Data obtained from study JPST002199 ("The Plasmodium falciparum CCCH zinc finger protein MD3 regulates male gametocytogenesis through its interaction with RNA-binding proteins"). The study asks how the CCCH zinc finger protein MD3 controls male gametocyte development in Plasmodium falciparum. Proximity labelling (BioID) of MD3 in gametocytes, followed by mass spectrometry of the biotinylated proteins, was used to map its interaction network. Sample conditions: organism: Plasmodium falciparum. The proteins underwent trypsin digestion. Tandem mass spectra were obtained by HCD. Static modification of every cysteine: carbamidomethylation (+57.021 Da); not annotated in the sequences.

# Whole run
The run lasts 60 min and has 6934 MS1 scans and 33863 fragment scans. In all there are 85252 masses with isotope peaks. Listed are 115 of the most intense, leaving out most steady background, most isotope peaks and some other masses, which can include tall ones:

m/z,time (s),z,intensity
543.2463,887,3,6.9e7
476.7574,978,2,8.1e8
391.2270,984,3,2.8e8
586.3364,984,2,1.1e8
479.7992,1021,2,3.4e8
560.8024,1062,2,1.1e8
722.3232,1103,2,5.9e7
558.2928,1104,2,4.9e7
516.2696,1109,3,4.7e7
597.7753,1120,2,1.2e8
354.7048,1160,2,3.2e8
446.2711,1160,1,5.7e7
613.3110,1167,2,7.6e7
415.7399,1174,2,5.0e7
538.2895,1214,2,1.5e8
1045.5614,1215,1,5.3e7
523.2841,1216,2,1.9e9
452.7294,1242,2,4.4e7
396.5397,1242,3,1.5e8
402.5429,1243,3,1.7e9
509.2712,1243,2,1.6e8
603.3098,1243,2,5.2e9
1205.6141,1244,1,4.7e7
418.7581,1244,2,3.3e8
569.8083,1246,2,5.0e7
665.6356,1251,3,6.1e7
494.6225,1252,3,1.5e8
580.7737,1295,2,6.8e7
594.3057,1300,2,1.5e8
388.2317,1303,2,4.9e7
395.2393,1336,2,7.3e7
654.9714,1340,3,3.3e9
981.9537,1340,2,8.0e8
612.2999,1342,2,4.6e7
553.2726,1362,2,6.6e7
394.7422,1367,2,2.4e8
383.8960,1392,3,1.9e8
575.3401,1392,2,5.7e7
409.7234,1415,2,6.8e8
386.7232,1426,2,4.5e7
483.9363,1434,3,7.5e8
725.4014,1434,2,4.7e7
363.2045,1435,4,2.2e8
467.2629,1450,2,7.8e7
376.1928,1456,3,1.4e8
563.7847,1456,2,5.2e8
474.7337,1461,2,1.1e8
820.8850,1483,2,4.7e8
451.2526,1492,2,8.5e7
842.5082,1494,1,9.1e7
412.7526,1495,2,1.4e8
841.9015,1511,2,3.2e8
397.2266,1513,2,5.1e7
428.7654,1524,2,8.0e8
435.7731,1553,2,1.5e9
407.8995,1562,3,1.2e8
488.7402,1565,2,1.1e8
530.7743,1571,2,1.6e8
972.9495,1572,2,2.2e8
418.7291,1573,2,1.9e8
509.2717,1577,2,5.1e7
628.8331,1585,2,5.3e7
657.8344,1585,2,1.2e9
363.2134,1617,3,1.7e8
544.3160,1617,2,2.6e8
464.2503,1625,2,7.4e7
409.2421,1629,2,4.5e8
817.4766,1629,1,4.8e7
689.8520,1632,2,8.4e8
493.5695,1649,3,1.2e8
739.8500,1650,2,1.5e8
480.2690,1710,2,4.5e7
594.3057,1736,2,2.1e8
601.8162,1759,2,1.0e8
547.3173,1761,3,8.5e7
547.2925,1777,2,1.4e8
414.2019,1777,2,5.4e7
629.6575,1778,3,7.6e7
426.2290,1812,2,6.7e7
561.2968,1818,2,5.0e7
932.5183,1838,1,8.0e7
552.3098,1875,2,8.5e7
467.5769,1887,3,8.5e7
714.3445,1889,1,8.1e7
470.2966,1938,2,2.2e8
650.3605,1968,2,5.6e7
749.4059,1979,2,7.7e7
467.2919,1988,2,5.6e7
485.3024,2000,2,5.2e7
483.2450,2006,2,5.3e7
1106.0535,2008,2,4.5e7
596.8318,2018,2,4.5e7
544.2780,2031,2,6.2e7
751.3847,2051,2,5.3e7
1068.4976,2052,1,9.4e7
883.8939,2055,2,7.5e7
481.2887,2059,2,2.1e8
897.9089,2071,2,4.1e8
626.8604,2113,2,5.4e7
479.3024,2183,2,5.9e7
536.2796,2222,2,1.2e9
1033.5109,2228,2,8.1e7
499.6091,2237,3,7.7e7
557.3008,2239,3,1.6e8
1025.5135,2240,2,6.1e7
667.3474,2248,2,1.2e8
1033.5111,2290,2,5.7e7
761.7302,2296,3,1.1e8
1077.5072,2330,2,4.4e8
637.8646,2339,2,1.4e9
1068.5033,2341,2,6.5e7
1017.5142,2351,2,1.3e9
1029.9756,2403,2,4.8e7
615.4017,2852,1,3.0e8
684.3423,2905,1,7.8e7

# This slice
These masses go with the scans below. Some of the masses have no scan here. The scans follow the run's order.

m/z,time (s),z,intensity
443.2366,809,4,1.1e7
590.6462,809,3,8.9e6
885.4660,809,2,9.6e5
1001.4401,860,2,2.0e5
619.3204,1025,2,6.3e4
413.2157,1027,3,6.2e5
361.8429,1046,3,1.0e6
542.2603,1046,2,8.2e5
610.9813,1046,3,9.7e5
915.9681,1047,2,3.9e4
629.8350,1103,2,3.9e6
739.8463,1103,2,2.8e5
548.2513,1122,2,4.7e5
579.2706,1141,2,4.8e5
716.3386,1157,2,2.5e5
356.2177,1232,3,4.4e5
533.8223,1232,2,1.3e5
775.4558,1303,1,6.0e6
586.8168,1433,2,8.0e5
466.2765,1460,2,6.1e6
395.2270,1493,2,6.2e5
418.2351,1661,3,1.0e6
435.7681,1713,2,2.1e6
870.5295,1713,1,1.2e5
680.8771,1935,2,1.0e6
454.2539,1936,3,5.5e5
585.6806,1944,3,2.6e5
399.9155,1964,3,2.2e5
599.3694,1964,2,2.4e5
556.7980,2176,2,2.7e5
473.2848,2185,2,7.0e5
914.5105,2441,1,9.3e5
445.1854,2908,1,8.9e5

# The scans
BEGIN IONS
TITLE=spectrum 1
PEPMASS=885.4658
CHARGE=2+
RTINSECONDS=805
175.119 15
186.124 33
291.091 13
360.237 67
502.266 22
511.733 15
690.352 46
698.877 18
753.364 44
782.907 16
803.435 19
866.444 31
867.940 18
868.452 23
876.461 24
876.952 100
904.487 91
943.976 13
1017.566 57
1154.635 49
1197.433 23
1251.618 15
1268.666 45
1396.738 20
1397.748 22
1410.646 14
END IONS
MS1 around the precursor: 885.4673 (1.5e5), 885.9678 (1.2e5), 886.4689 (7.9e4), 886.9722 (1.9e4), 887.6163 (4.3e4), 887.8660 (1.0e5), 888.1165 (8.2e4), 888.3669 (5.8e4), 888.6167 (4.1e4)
Top candidate: STGKQNHITITNDKGR - confident
Peak annotations:
m/z 175.119: y1
m/z 186.124: int(GK)
m/z 360.237: y3
m/z 502.266: b5
m/z 690.352: y6
m/z 698.877: y12^2
m/z 753.364: b7
m/z 782.907: y14-NH3^2
m/z 803.435: y7
m/z 866.444: b8
m/z 876.461: p-H2O^2
m/z 876.952: p-NH3^2
m/z 904.487: y8
m/z 1017.566: y9
m/z 1154.635: y10
m/z 1268.666: y11
m/z 1396.738: y12
m/z 1397.748: y12 isotope

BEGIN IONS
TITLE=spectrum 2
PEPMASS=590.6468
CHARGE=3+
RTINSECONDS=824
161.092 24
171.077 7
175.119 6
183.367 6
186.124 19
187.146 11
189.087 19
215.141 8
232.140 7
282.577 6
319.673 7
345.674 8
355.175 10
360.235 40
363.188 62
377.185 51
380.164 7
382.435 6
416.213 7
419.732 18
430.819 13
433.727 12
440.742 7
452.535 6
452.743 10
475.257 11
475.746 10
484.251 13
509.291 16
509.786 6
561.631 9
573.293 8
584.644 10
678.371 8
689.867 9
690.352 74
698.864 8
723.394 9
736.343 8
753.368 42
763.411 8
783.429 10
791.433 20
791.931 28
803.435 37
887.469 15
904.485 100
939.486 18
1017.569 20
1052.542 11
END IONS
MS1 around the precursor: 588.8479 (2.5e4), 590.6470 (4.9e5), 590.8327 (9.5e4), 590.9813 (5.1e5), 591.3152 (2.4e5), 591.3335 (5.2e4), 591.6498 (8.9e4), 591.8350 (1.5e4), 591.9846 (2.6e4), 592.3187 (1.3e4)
The same neutral mass as scan 1, in a different charge state and at about the same time. Recurring here: that scan's b7, y1, y3, y6, y7, y8, y9 and y12^2.
Top candidate: STGKQNHITITNDKGR - confident
Peak annotations:
m/z 161.092: a2
m/z 171.077: b2-H2O
m/z 175.119: y1
m/z 186.124: int(GK)
m/z 187.146: int(IT-CO)
m/z 189.087: b2
m/z 215.141: int(IT)
m/z 232.140: y2
m/z 360.235: y3
m/z 377.185: b7^2
m/z 380.164: int(QNH)
m/z 433.727: b8^2
m/z 452.743: y8^2
m/z 475.257: y4
m/z 484.251: b9^2
m/z 509.291: y9^2
m/z 584.644: p-H2O^3
m/z 689.867: y12-H2O^2
m/z 690.352: y6
m/z 698.864: y12^2
m/z 736.343: b7-NH3
m/z 753.368: b7
m/z 791.433: y14^2
m/z 791.931: y14^2 isotope
m/z 803.435: y7
m/z 904.485: y8
m/z 1017.569: y9

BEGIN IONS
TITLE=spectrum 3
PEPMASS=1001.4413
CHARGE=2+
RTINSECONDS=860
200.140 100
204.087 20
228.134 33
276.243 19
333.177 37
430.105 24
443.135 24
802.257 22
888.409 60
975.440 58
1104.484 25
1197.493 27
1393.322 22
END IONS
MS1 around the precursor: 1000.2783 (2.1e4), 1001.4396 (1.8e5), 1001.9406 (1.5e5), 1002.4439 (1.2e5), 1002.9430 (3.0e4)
Top candidate: NIQNANNEESPNNTEGEK - fairly confident
Peak annotations:
m/z 200.140: a2
m/z 228.134: b2
m/z 333.177: y3
m/z 888.409: y8
m/z 975.440: y9
m/z 1104.484: y10

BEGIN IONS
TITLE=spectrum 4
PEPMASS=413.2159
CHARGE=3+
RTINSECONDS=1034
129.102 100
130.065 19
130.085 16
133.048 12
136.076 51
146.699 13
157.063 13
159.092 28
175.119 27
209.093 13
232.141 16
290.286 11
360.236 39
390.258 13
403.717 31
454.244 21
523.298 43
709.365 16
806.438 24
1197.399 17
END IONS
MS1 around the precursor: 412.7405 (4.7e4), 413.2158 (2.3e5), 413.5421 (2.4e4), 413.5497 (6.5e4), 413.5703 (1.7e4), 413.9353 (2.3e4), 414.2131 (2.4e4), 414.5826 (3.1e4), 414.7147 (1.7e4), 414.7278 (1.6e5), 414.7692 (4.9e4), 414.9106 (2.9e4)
Top candidate: SDKTPWYKGR - confident
Peak annotations:
m/z 136.076: imm. Y
m/z 159.092: imm. W
m/z 175.119: y1
m/z 232.141: y2
m/z 360.236: y3
m/z 403.717: y6^2
m/z 454.244: y7^2
m/z 523.298: y4
m/z 806.438: y6

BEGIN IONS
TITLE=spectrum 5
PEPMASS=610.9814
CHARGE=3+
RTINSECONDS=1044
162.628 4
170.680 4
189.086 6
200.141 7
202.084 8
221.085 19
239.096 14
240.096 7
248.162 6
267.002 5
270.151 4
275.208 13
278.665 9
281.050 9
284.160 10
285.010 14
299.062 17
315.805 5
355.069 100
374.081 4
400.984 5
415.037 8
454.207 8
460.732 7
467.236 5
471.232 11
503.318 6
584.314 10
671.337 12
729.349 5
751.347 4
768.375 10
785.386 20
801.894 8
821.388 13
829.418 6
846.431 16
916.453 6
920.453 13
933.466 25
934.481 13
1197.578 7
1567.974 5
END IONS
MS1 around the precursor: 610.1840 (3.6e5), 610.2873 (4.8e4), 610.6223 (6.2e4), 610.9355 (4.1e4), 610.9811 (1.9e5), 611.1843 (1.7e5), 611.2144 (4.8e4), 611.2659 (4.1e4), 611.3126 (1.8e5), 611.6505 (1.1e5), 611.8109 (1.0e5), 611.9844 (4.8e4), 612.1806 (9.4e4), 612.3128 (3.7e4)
Top candidate: KNNNISNISNNDLDKK - confident
Peak annotations:
m/z 275.208: y2
m/z 454.207: b4-NH3
m/z 467.236: y8^2
m/z 471.232: b4
m/z 503.318: y4
m/z 584.314: b5
m/z 671.337: b6
m/z 768.375: b7-NH3
m/z 785.386: b7
m/z 846.431: y7
m/z 933.466: y8

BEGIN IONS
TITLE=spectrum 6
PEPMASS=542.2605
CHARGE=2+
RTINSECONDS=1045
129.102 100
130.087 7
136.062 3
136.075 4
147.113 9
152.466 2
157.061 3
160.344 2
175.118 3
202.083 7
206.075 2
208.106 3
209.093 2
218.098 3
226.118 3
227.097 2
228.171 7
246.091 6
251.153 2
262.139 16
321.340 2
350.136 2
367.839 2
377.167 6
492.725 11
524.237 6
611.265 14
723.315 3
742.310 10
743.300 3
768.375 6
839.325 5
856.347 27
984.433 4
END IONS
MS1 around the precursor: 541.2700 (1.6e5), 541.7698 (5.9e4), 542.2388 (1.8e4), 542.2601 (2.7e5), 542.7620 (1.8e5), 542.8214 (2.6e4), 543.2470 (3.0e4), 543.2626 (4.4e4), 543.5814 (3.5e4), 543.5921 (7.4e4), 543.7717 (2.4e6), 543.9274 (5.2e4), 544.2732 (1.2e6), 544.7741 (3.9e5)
Top candidate: VKNMSFDDK - confident
Peak annotations:
m/z 129.102: y1-H2O
m/z 130.087: y1-NH3
m/z 147.113: y1
m/z 218.098: int(NM-CO)
m/z 228.171: b2
m/z 246.091: int(NM)
m/z 262.139: y2
m/z 350.136: int(SFD)
m/z 377.167: y3
m/z 492.725: y8^2
m/z 524.237: y4
m/z 611.265: y5
m/z 742.310: y6
m/z 839.325: y7-NH3
m/z 856.347: y7
m/z 984.433: y8

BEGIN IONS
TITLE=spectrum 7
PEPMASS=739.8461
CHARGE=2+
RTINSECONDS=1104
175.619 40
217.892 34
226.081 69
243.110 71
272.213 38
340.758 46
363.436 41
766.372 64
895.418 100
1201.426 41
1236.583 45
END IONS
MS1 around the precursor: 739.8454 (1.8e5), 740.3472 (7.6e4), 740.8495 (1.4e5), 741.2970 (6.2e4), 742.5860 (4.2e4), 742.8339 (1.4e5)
Top candidate: NQNNIEYNENVK - fairly confident
Peak annotations:
m/z 226.081: b2-NH3
m/z 243.110: b2
m/z 766.372: y6
m/z 895.418: y7
m/z 1236.583: y10

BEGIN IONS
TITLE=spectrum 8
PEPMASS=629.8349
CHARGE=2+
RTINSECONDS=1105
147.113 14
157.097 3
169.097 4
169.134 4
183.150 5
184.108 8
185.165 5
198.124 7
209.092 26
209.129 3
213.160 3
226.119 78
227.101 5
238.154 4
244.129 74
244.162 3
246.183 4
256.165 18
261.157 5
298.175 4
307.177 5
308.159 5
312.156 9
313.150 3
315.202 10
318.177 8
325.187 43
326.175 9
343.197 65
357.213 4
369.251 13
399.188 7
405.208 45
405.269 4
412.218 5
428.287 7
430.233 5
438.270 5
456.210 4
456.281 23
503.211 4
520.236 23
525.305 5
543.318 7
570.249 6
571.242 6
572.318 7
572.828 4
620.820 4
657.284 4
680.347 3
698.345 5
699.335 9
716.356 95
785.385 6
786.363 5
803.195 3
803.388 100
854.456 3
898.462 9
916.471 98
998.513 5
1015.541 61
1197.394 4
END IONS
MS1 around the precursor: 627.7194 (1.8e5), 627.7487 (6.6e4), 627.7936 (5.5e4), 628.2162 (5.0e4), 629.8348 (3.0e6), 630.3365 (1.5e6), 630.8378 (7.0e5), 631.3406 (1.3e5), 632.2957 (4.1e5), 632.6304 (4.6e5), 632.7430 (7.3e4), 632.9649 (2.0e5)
Top candidate: DKVLSPVDSGNK - confident
Peak annotations:
m/z 147.113: y1
m/z 185.165: int(VL-CO)
m/z 213.160: int(VL)
m/z 226.119: b2-H2O
m/z 227.101: b2-NH3
m/z 244.129: b2
m/z 261.157: y2
m/z 298.175: int(LSP)
m/z 312.156: int(PVD)
m/z 315.202: a3
m/z 318.177: y3
m/z 325.187: b3-H2O
m/z 326.175: b3-NH3
m/z 343.197: b3
m/z 399.188: int(SPVD)
m/z 405.208: y4
m/z 428.287: a4
m/z 438.270: b4-H2O
m/z 456.210: int(PVDSG)
m/z 456.281: b4
m/z 503.211: y5-NH3
m/z 520.236: y5
m/z 525.305: b5-H2O
m/z 543.318: b5
m/z 570.249: int(PVDSGN)
m/z 572.318: y11^2
m/z 698.345: y7-H2O
m/z 699.335: y7-NH3
m/z 716.356: y7
m/z 785.385: y8-H2O
m/z 786.363: y8-NH3
m/z 803.388: y8
m/z 854.456: b8
m/z 898.462: y9-H2O
m/z 916.471: y9
m/z 998.513: b10
m/z 1015.541: y10

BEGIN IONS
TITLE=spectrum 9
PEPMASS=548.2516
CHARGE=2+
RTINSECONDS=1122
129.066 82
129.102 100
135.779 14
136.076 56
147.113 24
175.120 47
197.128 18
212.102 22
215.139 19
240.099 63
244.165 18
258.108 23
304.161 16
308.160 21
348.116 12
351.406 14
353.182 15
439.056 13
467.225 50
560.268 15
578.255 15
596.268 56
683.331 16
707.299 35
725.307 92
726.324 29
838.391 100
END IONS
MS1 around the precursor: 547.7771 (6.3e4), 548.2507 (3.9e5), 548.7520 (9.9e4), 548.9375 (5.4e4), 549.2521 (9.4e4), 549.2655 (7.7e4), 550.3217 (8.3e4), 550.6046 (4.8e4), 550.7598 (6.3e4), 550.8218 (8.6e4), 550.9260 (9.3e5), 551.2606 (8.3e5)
Top candidate: EQLEEYER - confident
Peak annotations:
m/z 136.076: imm. Y
m/z 175.120: y1
m/z 240.099: b2-H2O
m/z 258.108: b2
m/z 304.161: y2
m/z 353.182: b3-H2O
m/z 467.225: y3
m/z 578.255: y4-H2O
m/z 596.268: y4
m/z 707.299: y5-H2O
m/z 725.307: y5
m/z 838.391: y6

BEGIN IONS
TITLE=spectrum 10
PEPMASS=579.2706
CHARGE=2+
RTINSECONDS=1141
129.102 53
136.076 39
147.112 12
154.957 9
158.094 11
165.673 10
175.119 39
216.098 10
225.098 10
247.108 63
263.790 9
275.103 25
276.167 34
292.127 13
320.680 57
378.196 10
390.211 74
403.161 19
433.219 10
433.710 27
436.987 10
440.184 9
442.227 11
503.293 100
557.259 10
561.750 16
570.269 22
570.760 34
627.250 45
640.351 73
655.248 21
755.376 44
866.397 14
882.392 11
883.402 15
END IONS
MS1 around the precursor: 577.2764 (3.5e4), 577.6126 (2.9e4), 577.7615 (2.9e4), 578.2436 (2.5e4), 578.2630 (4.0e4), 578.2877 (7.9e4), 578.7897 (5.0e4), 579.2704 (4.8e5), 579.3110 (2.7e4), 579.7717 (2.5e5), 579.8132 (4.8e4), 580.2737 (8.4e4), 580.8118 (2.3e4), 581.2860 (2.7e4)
Top candidate: [Gln->pyro-Glu]-QYQDHLNTR - confident
Peak annotations:
m/z 136.076: imm. Y
m/z 158.094: y1-NH3
m/z 175.119: y1
m/z 216.098: int(NT)
m/z 247.108: a2
m/z 275.103: b2
m/z 276.167: y2
m/z 320.680: y5^2
m/z 378.196: y6^2
m/z 390.211: y3
m/z 403.161: b3
m/z 433.219: y7-H2O^2
m/z 433.710: y7-NH3^2
m/z 442.227: y7^2
m/z 503.293: y4
m/z 570.269: p-H2O^2
m/z 570.760: p-NH3^2
m/z 627.250: a5
m/z 640.351: y5
m/z 655.248: b5
m/z 755.376: y6

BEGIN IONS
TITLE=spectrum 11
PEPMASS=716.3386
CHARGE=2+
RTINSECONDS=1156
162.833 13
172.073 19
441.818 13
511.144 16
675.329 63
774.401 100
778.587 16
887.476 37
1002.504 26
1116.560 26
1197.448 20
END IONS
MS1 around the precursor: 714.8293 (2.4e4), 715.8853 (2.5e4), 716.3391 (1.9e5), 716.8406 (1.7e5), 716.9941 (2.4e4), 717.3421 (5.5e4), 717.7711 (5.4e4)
Top candidate: GSGNNDIVEENGVK - fairly confident
Peak annotations:
m/z 675.329: y6
m/z 774.401: y7
m/z 887.476: y8
m/z 1002.504: y9
m/z 1116.560: y10

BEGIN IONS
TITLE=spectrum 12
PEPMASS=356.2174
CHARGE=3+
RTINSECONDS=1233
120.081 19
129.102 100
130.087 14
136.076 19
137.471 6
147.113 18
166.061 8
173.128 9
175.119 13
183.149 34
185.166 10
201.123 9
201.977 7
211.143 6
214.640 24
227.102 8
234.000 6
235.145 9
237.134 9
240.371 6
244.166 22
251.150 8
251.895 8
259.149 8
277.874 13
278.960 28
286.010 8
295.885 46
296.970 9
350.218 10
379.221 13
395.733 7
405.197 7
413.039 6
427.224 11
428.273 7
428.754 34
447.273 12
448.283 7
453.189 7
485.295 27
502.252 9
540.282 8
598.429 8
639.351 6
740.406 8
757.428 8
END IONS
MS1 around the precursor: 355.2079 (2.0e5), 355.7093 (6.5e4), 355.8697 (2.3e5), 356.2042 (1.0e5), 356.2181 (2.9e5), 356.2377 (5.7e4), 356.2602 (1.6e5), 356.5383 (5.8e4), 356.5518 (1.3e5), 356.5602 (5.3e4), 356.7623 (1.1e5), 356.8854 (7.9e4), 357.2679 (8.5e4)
Top candidate: PIVTVEPRR - confident
Peak annotations:
m/z 175.119: y1
m/z 183.149: a2
m/z 211.143: b2
m/z 214.640: y3^2
m/z 350.218: p-H2O^3
m/z 379.221: y6^2
m/z 428.273: y3
m/z 428.754: y7^2
m/z 485.295: y8^2
m/z 639.351: y5-NH3
m/z 740.406: y6-NH3
m/z 757.428: y6

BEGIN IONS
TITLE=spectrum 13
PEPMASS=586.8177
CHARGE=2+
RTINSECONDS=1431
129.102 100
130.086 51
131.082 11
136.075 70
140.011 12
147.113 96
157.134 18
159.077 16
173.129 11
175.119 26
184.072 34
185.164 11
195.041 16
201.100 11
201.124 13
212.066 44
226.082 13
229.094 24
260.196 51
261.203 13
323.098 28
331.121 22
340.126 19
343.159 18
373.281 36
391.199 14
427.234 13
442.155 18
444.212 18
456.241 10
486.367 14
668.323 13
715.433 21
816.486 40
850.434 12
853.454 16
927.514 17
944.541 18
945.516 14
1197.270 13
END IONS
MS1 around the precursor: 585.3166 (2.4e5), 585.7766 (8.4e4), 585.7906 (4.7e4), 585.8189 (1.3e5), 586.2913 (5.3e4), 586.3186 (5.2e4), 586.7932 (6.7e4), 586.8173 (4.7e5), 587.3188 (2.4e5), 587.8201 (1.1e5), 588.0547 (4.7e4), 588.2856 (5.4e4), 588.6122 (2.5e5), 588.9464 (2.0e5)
Top candidate: NNQTNDIIIK - confident
Peak annotations:
m/z 129.102: y1-H2O
m/z 130.086: y1-NH3
m/z 147.113: y1
m/z 201.100: a2
m/z 212.066: b2-NH3
m/z 229.094: b2
m/z 260.196: y2
m/z 340.126: b3-NH3
m/z 343.159: int(NDI)
m/z 373.281: y3
m/z 444.212: int(TNDI)
m/z 486.367: y4
m/z 715.433: y6
m/z 816.486: y7
m/z 927.514: y8-NH3
m/z 944.541: y8

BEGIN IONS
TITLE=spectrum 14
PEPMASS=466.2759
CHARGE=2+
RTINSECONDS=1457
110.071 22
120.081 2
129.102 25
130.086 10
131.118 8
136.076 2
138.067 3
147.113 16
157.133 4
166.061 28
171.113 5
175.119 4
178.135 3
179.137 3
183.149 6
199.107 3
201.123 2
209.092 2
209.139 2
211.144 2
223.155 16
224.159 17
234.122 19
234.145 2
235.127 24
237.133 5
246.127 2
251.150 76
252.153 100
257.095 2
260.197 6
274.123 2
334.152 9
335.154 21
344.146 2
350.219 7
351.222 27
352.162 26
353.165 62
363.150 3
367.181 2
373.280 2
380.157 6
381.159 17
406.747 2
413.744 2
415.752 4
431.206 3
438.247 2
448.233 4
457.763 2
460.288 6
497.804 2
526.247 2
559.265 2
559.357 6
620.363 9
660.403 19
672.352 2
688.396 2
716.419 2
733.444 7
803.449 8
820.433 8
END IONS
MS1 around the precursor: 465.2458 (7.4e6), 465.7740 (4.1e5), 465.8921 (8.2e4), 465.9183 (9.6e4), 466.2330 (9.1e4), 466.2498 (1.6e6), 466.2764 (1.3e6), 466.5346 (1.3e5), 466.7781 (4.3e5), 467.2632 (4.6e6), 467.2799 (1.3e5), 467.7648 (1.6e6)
Top candidate: KSIDDIIK - fairly confident
Peak annotations:
m/z 129.102: y1-H2O
m/z 130.086: y1-NH3
m/z 147.113: y1
m/z 199.107: b2-NH3
m/z 260.197: y2
m/z 373.280: y3
m/z 457.763: p-NH3^2
m/z 559.265: b5
m/z 672.352: b6
m/z 716.419: y6
m/z 803.449: y7

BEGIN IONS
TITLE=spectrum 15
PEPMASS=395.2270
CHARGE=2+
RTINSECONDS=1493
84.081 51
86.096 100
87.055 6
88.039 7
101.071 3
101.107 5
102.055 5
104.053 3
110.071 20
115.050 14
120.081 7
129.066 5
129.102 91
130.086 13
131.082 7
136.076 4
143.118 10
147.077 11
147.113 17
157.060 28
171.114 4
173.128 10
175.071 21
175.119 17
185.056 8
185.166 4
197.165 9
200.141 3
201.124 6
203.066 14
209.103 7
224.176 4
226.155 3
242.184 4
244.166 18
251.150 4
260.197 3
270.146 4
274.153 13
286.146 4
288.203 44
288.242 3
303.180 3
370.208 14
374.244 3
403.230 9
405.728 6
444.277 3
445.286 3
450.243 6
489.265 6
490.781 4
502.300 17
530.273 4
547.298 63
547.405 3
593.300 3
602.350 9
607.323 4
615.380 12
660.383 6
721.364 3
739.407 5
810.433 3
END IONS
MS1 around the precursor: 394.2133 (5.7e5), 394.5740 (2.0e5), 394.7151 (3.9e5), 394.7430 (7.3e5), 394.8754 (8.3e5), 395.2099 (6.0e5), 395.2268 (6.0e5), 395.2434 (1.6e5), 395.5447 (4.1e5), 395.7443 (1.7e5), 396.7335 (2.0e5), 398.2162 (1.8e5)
Top candidate: SSIVDIR - tentative; alternatively SSLVDIR - tentative
The sequence fits with Ile and with Leu.
Peak annotations (best match):
m/z 86.096: imm. L/I
m/z 88.039: imm. D
m/z 147.077: a2
m/z 157.060: b2-H2O
m/z 175.071: b2
m/z 175.119: y1
m/z 270.146: b3-H2O
m/z 288.203: y2
m/z 403.230: y3
m/z 502.300: y4
m/z 615.380: y5

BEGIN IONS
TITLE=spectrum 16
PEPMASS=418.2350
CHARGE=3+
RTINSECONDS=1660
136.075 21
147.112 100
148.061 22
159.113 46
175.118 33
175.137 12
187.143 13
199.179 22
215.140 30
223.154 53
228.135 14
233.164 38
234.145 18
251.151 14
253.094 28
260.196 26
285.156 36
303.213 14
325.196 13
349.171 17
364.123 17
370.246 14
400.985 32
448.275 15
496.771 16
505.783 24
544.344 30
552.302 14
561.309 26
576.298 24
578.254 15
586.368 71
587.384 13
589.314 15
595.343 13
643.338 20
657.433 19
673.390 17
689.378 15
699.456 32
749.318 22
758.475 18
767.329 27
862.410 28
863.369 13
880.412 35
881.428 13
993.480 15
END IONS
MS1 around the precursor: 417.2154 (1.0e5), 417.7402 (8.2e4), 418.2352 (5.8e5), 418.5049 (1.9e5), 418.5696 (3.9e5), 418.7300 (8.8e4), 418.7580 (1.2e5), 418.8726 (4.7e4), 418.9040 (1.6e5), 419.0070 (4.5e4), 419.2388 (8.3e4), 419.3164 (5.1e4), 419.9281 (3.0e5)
Top candidate: LEDHTIGNLIK - confident
Peak annotations:
m/z 147.112: y1
m/z 187.143: y3^2
m/z 215.140: a2
m/z 260.196: y2
m/z 285.156: int(IGN)
m/z 448.275: y8^2
m/z 505.783: y9^2
m/z 544.344: y5
m/z 578.254: b5-H2O
m/z 657.433: y6
m/z 758.475: y7
m/z 862.410: b8-H2O
m/z 880.412: b8

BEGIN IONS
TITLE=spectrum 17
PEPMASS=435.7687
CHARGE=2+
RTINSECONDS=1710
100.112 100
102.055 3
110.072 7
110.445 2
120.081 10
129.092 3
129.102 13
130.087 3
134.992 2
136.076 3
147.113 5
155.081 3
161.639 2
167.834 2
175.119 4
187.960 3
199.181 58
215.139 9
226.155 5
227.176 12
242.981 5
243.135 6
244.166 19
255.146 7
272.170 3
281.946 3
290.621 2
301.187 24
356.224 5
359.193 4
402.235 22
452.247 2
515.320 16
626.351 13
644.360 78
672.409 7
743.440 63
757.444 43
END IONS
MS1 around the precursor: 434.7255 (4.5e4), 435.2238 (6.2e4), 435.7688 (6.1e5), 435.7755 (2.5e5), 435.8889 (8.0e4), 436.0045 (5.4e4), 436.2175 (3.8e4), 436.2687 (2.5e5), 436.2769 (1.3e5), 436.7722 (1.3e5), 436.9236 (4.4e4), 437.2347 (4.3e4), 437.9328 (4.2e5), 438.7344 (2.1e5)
Top candidate: LLELTGPK - confident
Peak annotations:
m/z 102.055: imm. E
m/z 129.102: y1-H2O
m/z 130.087: y1-NH3
m/z 147.113: y1
m/z 155.081: int(GP)
m/z 199.181: a2
m/z 215.139: int(LT)
m/z 226.155: y2-H2O
m/z 227.176: b2
m/z 243.135: int(LE)
m/z 244.166: y2
m/z 301.187: y3
m/z 402.235: y4
m/z 515.320: y5
m/z 626.351: y6-H2O
m/z 644.360: y6
m/z 757.444: y7

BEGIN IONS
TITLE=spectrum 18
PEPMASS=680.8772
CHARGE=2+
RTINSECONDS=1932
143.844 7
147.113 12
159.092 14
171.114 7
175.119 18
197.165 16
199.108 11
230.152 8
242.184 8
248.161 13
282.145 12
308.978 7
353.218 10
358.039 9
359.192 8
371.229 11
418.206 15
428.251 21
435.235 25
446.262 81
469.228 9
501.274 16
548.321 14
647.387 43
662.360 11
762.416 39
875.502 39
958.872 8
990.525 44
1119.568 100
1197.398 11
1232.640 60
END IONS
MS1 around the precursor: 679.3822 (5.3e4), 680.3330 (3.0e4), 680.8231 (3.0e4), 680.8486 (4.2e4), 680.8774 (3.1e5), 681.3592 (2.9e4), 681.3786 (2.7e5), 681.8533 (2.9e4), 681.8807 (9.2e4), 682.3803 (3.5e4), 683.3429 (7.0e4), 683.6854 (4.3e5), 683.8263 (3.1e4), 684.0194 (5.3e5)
Top candidate: KLEDIDVLPYR - confident
Peak annotations:
m/z 175.119: y1
m/z 242.184: b2
m/z 353.218: b3-H2O
m/z 371.229: b3
m/z 418.206: y3-NH3
m/z 435.235: y3
m/z 469.228: b4-NH3
m/z 548.321: y4
m/z 647.387: y5
m/z 762.416: y6
m/z 875.502: y7
m/z 990.525: y8
m/z 1119.568: y9

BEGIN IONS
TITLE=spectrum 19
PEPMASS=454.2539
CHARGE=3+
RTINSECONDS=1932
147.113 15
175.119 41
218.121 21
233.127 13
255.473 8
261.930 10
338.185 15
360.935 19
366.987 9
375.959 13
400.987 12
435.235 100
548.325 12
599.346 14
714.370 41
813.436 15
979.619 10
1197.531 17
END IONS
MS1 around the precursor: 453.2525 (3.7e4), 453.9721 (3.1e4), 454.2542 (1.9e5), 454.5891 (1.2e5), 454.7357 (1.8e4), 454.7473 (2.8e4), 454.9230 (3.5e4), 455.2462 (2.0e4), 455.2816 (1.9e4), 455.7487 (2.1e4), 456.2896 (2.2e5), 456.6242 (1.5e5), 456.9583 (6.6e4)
Same neutral mass as scan 18, at another charge and at about the same time. Shared peaks include that scan's y1, y3 and y4.
Top candidate: KLEDIDVLPYR - confident
Peak annotations:
m/z 175.119: y1
m/z 218.121: y3^2
m/z 338.185: y2
m/z 435.235: y3
m/z 548.325: y4
m/z 599.346: b5
m/z 714.370: b6
m/z 813.436: b7

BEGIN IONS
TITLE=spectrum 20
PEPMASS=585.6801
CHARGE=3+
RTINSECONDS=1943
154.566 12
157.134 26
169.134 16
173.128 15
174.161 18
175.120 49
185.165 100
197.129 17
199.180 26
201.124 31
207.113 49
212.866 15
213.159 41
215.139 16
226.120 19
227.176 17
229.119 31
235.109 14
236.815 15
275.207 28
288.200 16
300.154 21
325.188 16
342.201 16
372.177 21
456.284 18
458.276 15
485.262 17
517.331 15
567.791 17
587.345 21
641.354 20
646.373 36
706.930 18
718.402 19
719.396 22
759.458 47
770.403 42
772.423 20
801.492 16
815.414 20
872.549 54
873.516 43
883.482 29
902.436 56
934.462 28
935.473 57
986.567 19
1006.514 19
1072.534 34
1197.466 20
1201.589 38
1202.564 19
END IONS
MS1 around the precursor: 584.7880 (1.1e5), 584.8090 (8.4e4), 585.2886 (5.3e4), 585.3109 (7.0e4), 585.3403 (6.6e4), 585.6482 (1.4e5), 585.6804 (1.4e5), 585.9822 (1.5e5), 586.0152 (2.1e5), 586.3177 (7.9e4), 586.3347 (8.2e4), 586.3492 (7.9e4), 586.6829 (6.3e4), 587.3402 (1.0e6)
Top candidate: DKVIGQEIIIEEIKK - confident
Peak annotations:
m/z 226.120: b2-H2O
m/z 275.207: y2
m/z 325.188: b3-H2O
m/z 372.177: int(IEE)
m/z 456.284: b4
m/z 485.262: int(IIEE)
m/z 517.331: y4
m/z 641.354: b6
m/z 646.373: y5
m/z 706.930: y12^2
m/z 759.458: y6
m/z 770.403: b7
m/z 872.549: y7
m/z 883.482: b8

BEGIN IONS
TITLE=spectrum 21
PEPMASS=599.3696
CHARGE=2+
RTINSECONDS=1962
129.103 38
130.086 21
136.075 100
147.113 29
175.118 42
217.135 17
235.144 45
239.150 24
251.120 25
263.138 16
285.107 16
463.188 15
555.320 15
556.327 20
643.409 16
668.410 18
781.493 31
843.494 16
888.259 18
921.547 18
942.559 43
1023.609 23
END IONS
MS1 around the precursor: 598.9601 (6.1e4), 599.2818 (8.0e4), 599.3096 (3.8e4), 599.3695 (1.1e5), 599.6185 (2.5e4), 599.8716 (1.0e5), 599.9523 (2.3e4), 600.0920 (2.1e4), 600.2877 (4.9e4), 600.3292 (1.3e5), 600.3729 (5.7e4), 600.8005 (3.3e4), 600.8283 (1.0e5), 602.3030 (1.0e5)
Top candidate: VRVAELLLER - confident
Peak annotations:
m/z 175.118: y1
m/z 239.150: b2-NH3
m/z 555.320: b5
m/z 643.409: y5
m/z 668.410: b6
m/z 781.493: b7
m/z 843.494: y7
m/z 942.559: y8
m/z 1023.609: b9

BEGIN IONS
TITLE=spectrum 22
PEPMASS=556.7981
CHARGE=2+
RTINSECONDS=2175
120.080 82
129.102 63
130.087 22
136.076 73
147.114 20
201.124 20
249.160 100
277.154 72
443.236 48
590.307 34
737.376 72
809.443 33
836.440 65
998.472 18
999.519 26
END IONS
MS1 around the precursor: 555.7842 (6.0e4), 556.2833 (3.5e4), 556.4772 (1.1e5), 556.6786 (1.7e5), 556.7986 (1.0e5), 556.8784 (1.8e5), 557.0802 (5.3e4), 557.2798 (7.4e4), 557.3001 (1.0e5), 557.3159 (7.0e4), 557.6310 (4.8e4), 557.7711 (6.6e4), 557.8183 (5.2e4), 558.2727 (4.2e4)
Top candidate: IYVFFPNGR - fairly confident
Peak annotations:
m/z 120.080: imm. F
m/z 136.076: imm. Y
m/z 249.160: a2
m/z 277.154: b2
m/z 443.236: y4
m/z 590.307: y5
m/z 737.376: y6
m/z 836.440: y7
m/z 999.519: y8

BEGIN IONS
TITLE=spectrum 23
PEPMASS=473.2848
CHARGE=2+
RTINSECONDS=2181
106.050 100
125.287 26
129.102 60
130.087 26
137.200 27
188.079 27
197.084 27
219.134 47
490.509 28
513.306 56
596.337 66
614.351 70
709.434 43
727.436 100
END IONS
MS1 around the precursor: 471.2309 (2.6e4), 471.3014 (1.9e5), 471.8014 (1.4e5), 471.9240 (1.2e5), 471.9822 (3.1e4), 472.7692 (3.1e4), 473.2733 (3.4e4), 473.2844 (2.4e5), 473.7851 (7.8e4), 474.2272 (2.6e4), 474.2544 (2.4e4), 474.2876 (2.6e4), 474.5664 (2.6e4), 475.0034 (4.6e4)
Top candidate: KGDVLTLLS - confident
Peak annotations:
m/z 106.050: y1
m/z 219.134: y2
m/z 513.306: b5
m/z 596.337: b6-H2O
m/z 614.351: b6
m/z 727.436: b7

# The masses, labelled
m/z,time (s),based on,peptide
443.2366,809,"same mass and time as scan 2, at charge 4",STGKQNHITITNDKGR
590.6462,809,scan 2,STGKQNHITITNDKGR
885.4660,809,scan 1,STGKQNHITITNDKGR
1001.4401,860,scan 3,NIQNANNEESPNNTEGEK
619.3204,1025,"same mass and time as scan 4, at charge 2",SDKTPWYKGR
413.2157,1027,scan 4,SDKTPWYKGR
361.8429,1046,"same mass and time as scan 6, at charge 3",VKNMSFDDK
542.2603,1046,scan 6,VKNMSFDDK
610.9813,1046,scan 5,KNNNISNISNNDLDKK
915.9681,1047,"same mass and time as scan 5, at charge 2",KNNNISNISNNDLDKK
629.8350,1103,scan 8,DKVLSPVDSGNK
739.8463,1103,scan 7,NQNNIEYNENVK
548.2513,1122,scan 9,EQLEEYER
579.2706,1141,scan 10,[Gln->pyro-Glu]-QYQDHLNTR
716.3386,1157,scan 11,GSGNNDIVEENGVK
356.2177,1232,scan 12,PIVTVEPRR
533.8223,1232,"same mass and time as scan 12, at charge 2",PIVTVEPRR
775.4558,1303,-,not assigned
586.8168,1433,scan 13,NNQTNDIIIK
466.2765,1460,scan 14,KSIDDIIK
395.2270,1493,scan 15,SSIVDIR (I or L uncertain)
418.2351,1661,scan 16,LEDHTIGNLIK
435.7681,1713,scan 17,LLELTGPK
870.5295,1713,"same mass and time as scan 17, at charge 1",LLELTGPK
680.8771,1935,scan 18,KLEDIDVLPYR
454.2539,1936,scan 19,KLEDIDVLPYR
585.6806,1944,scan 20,DKVIGQEIIIEEIKK
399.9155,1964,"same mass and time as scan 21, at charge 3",VRVAELLLER
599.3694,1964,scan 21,VRVAELLLER
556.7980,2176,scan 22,IYVFFPNGR
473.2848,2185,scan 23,KGDVLTLLS
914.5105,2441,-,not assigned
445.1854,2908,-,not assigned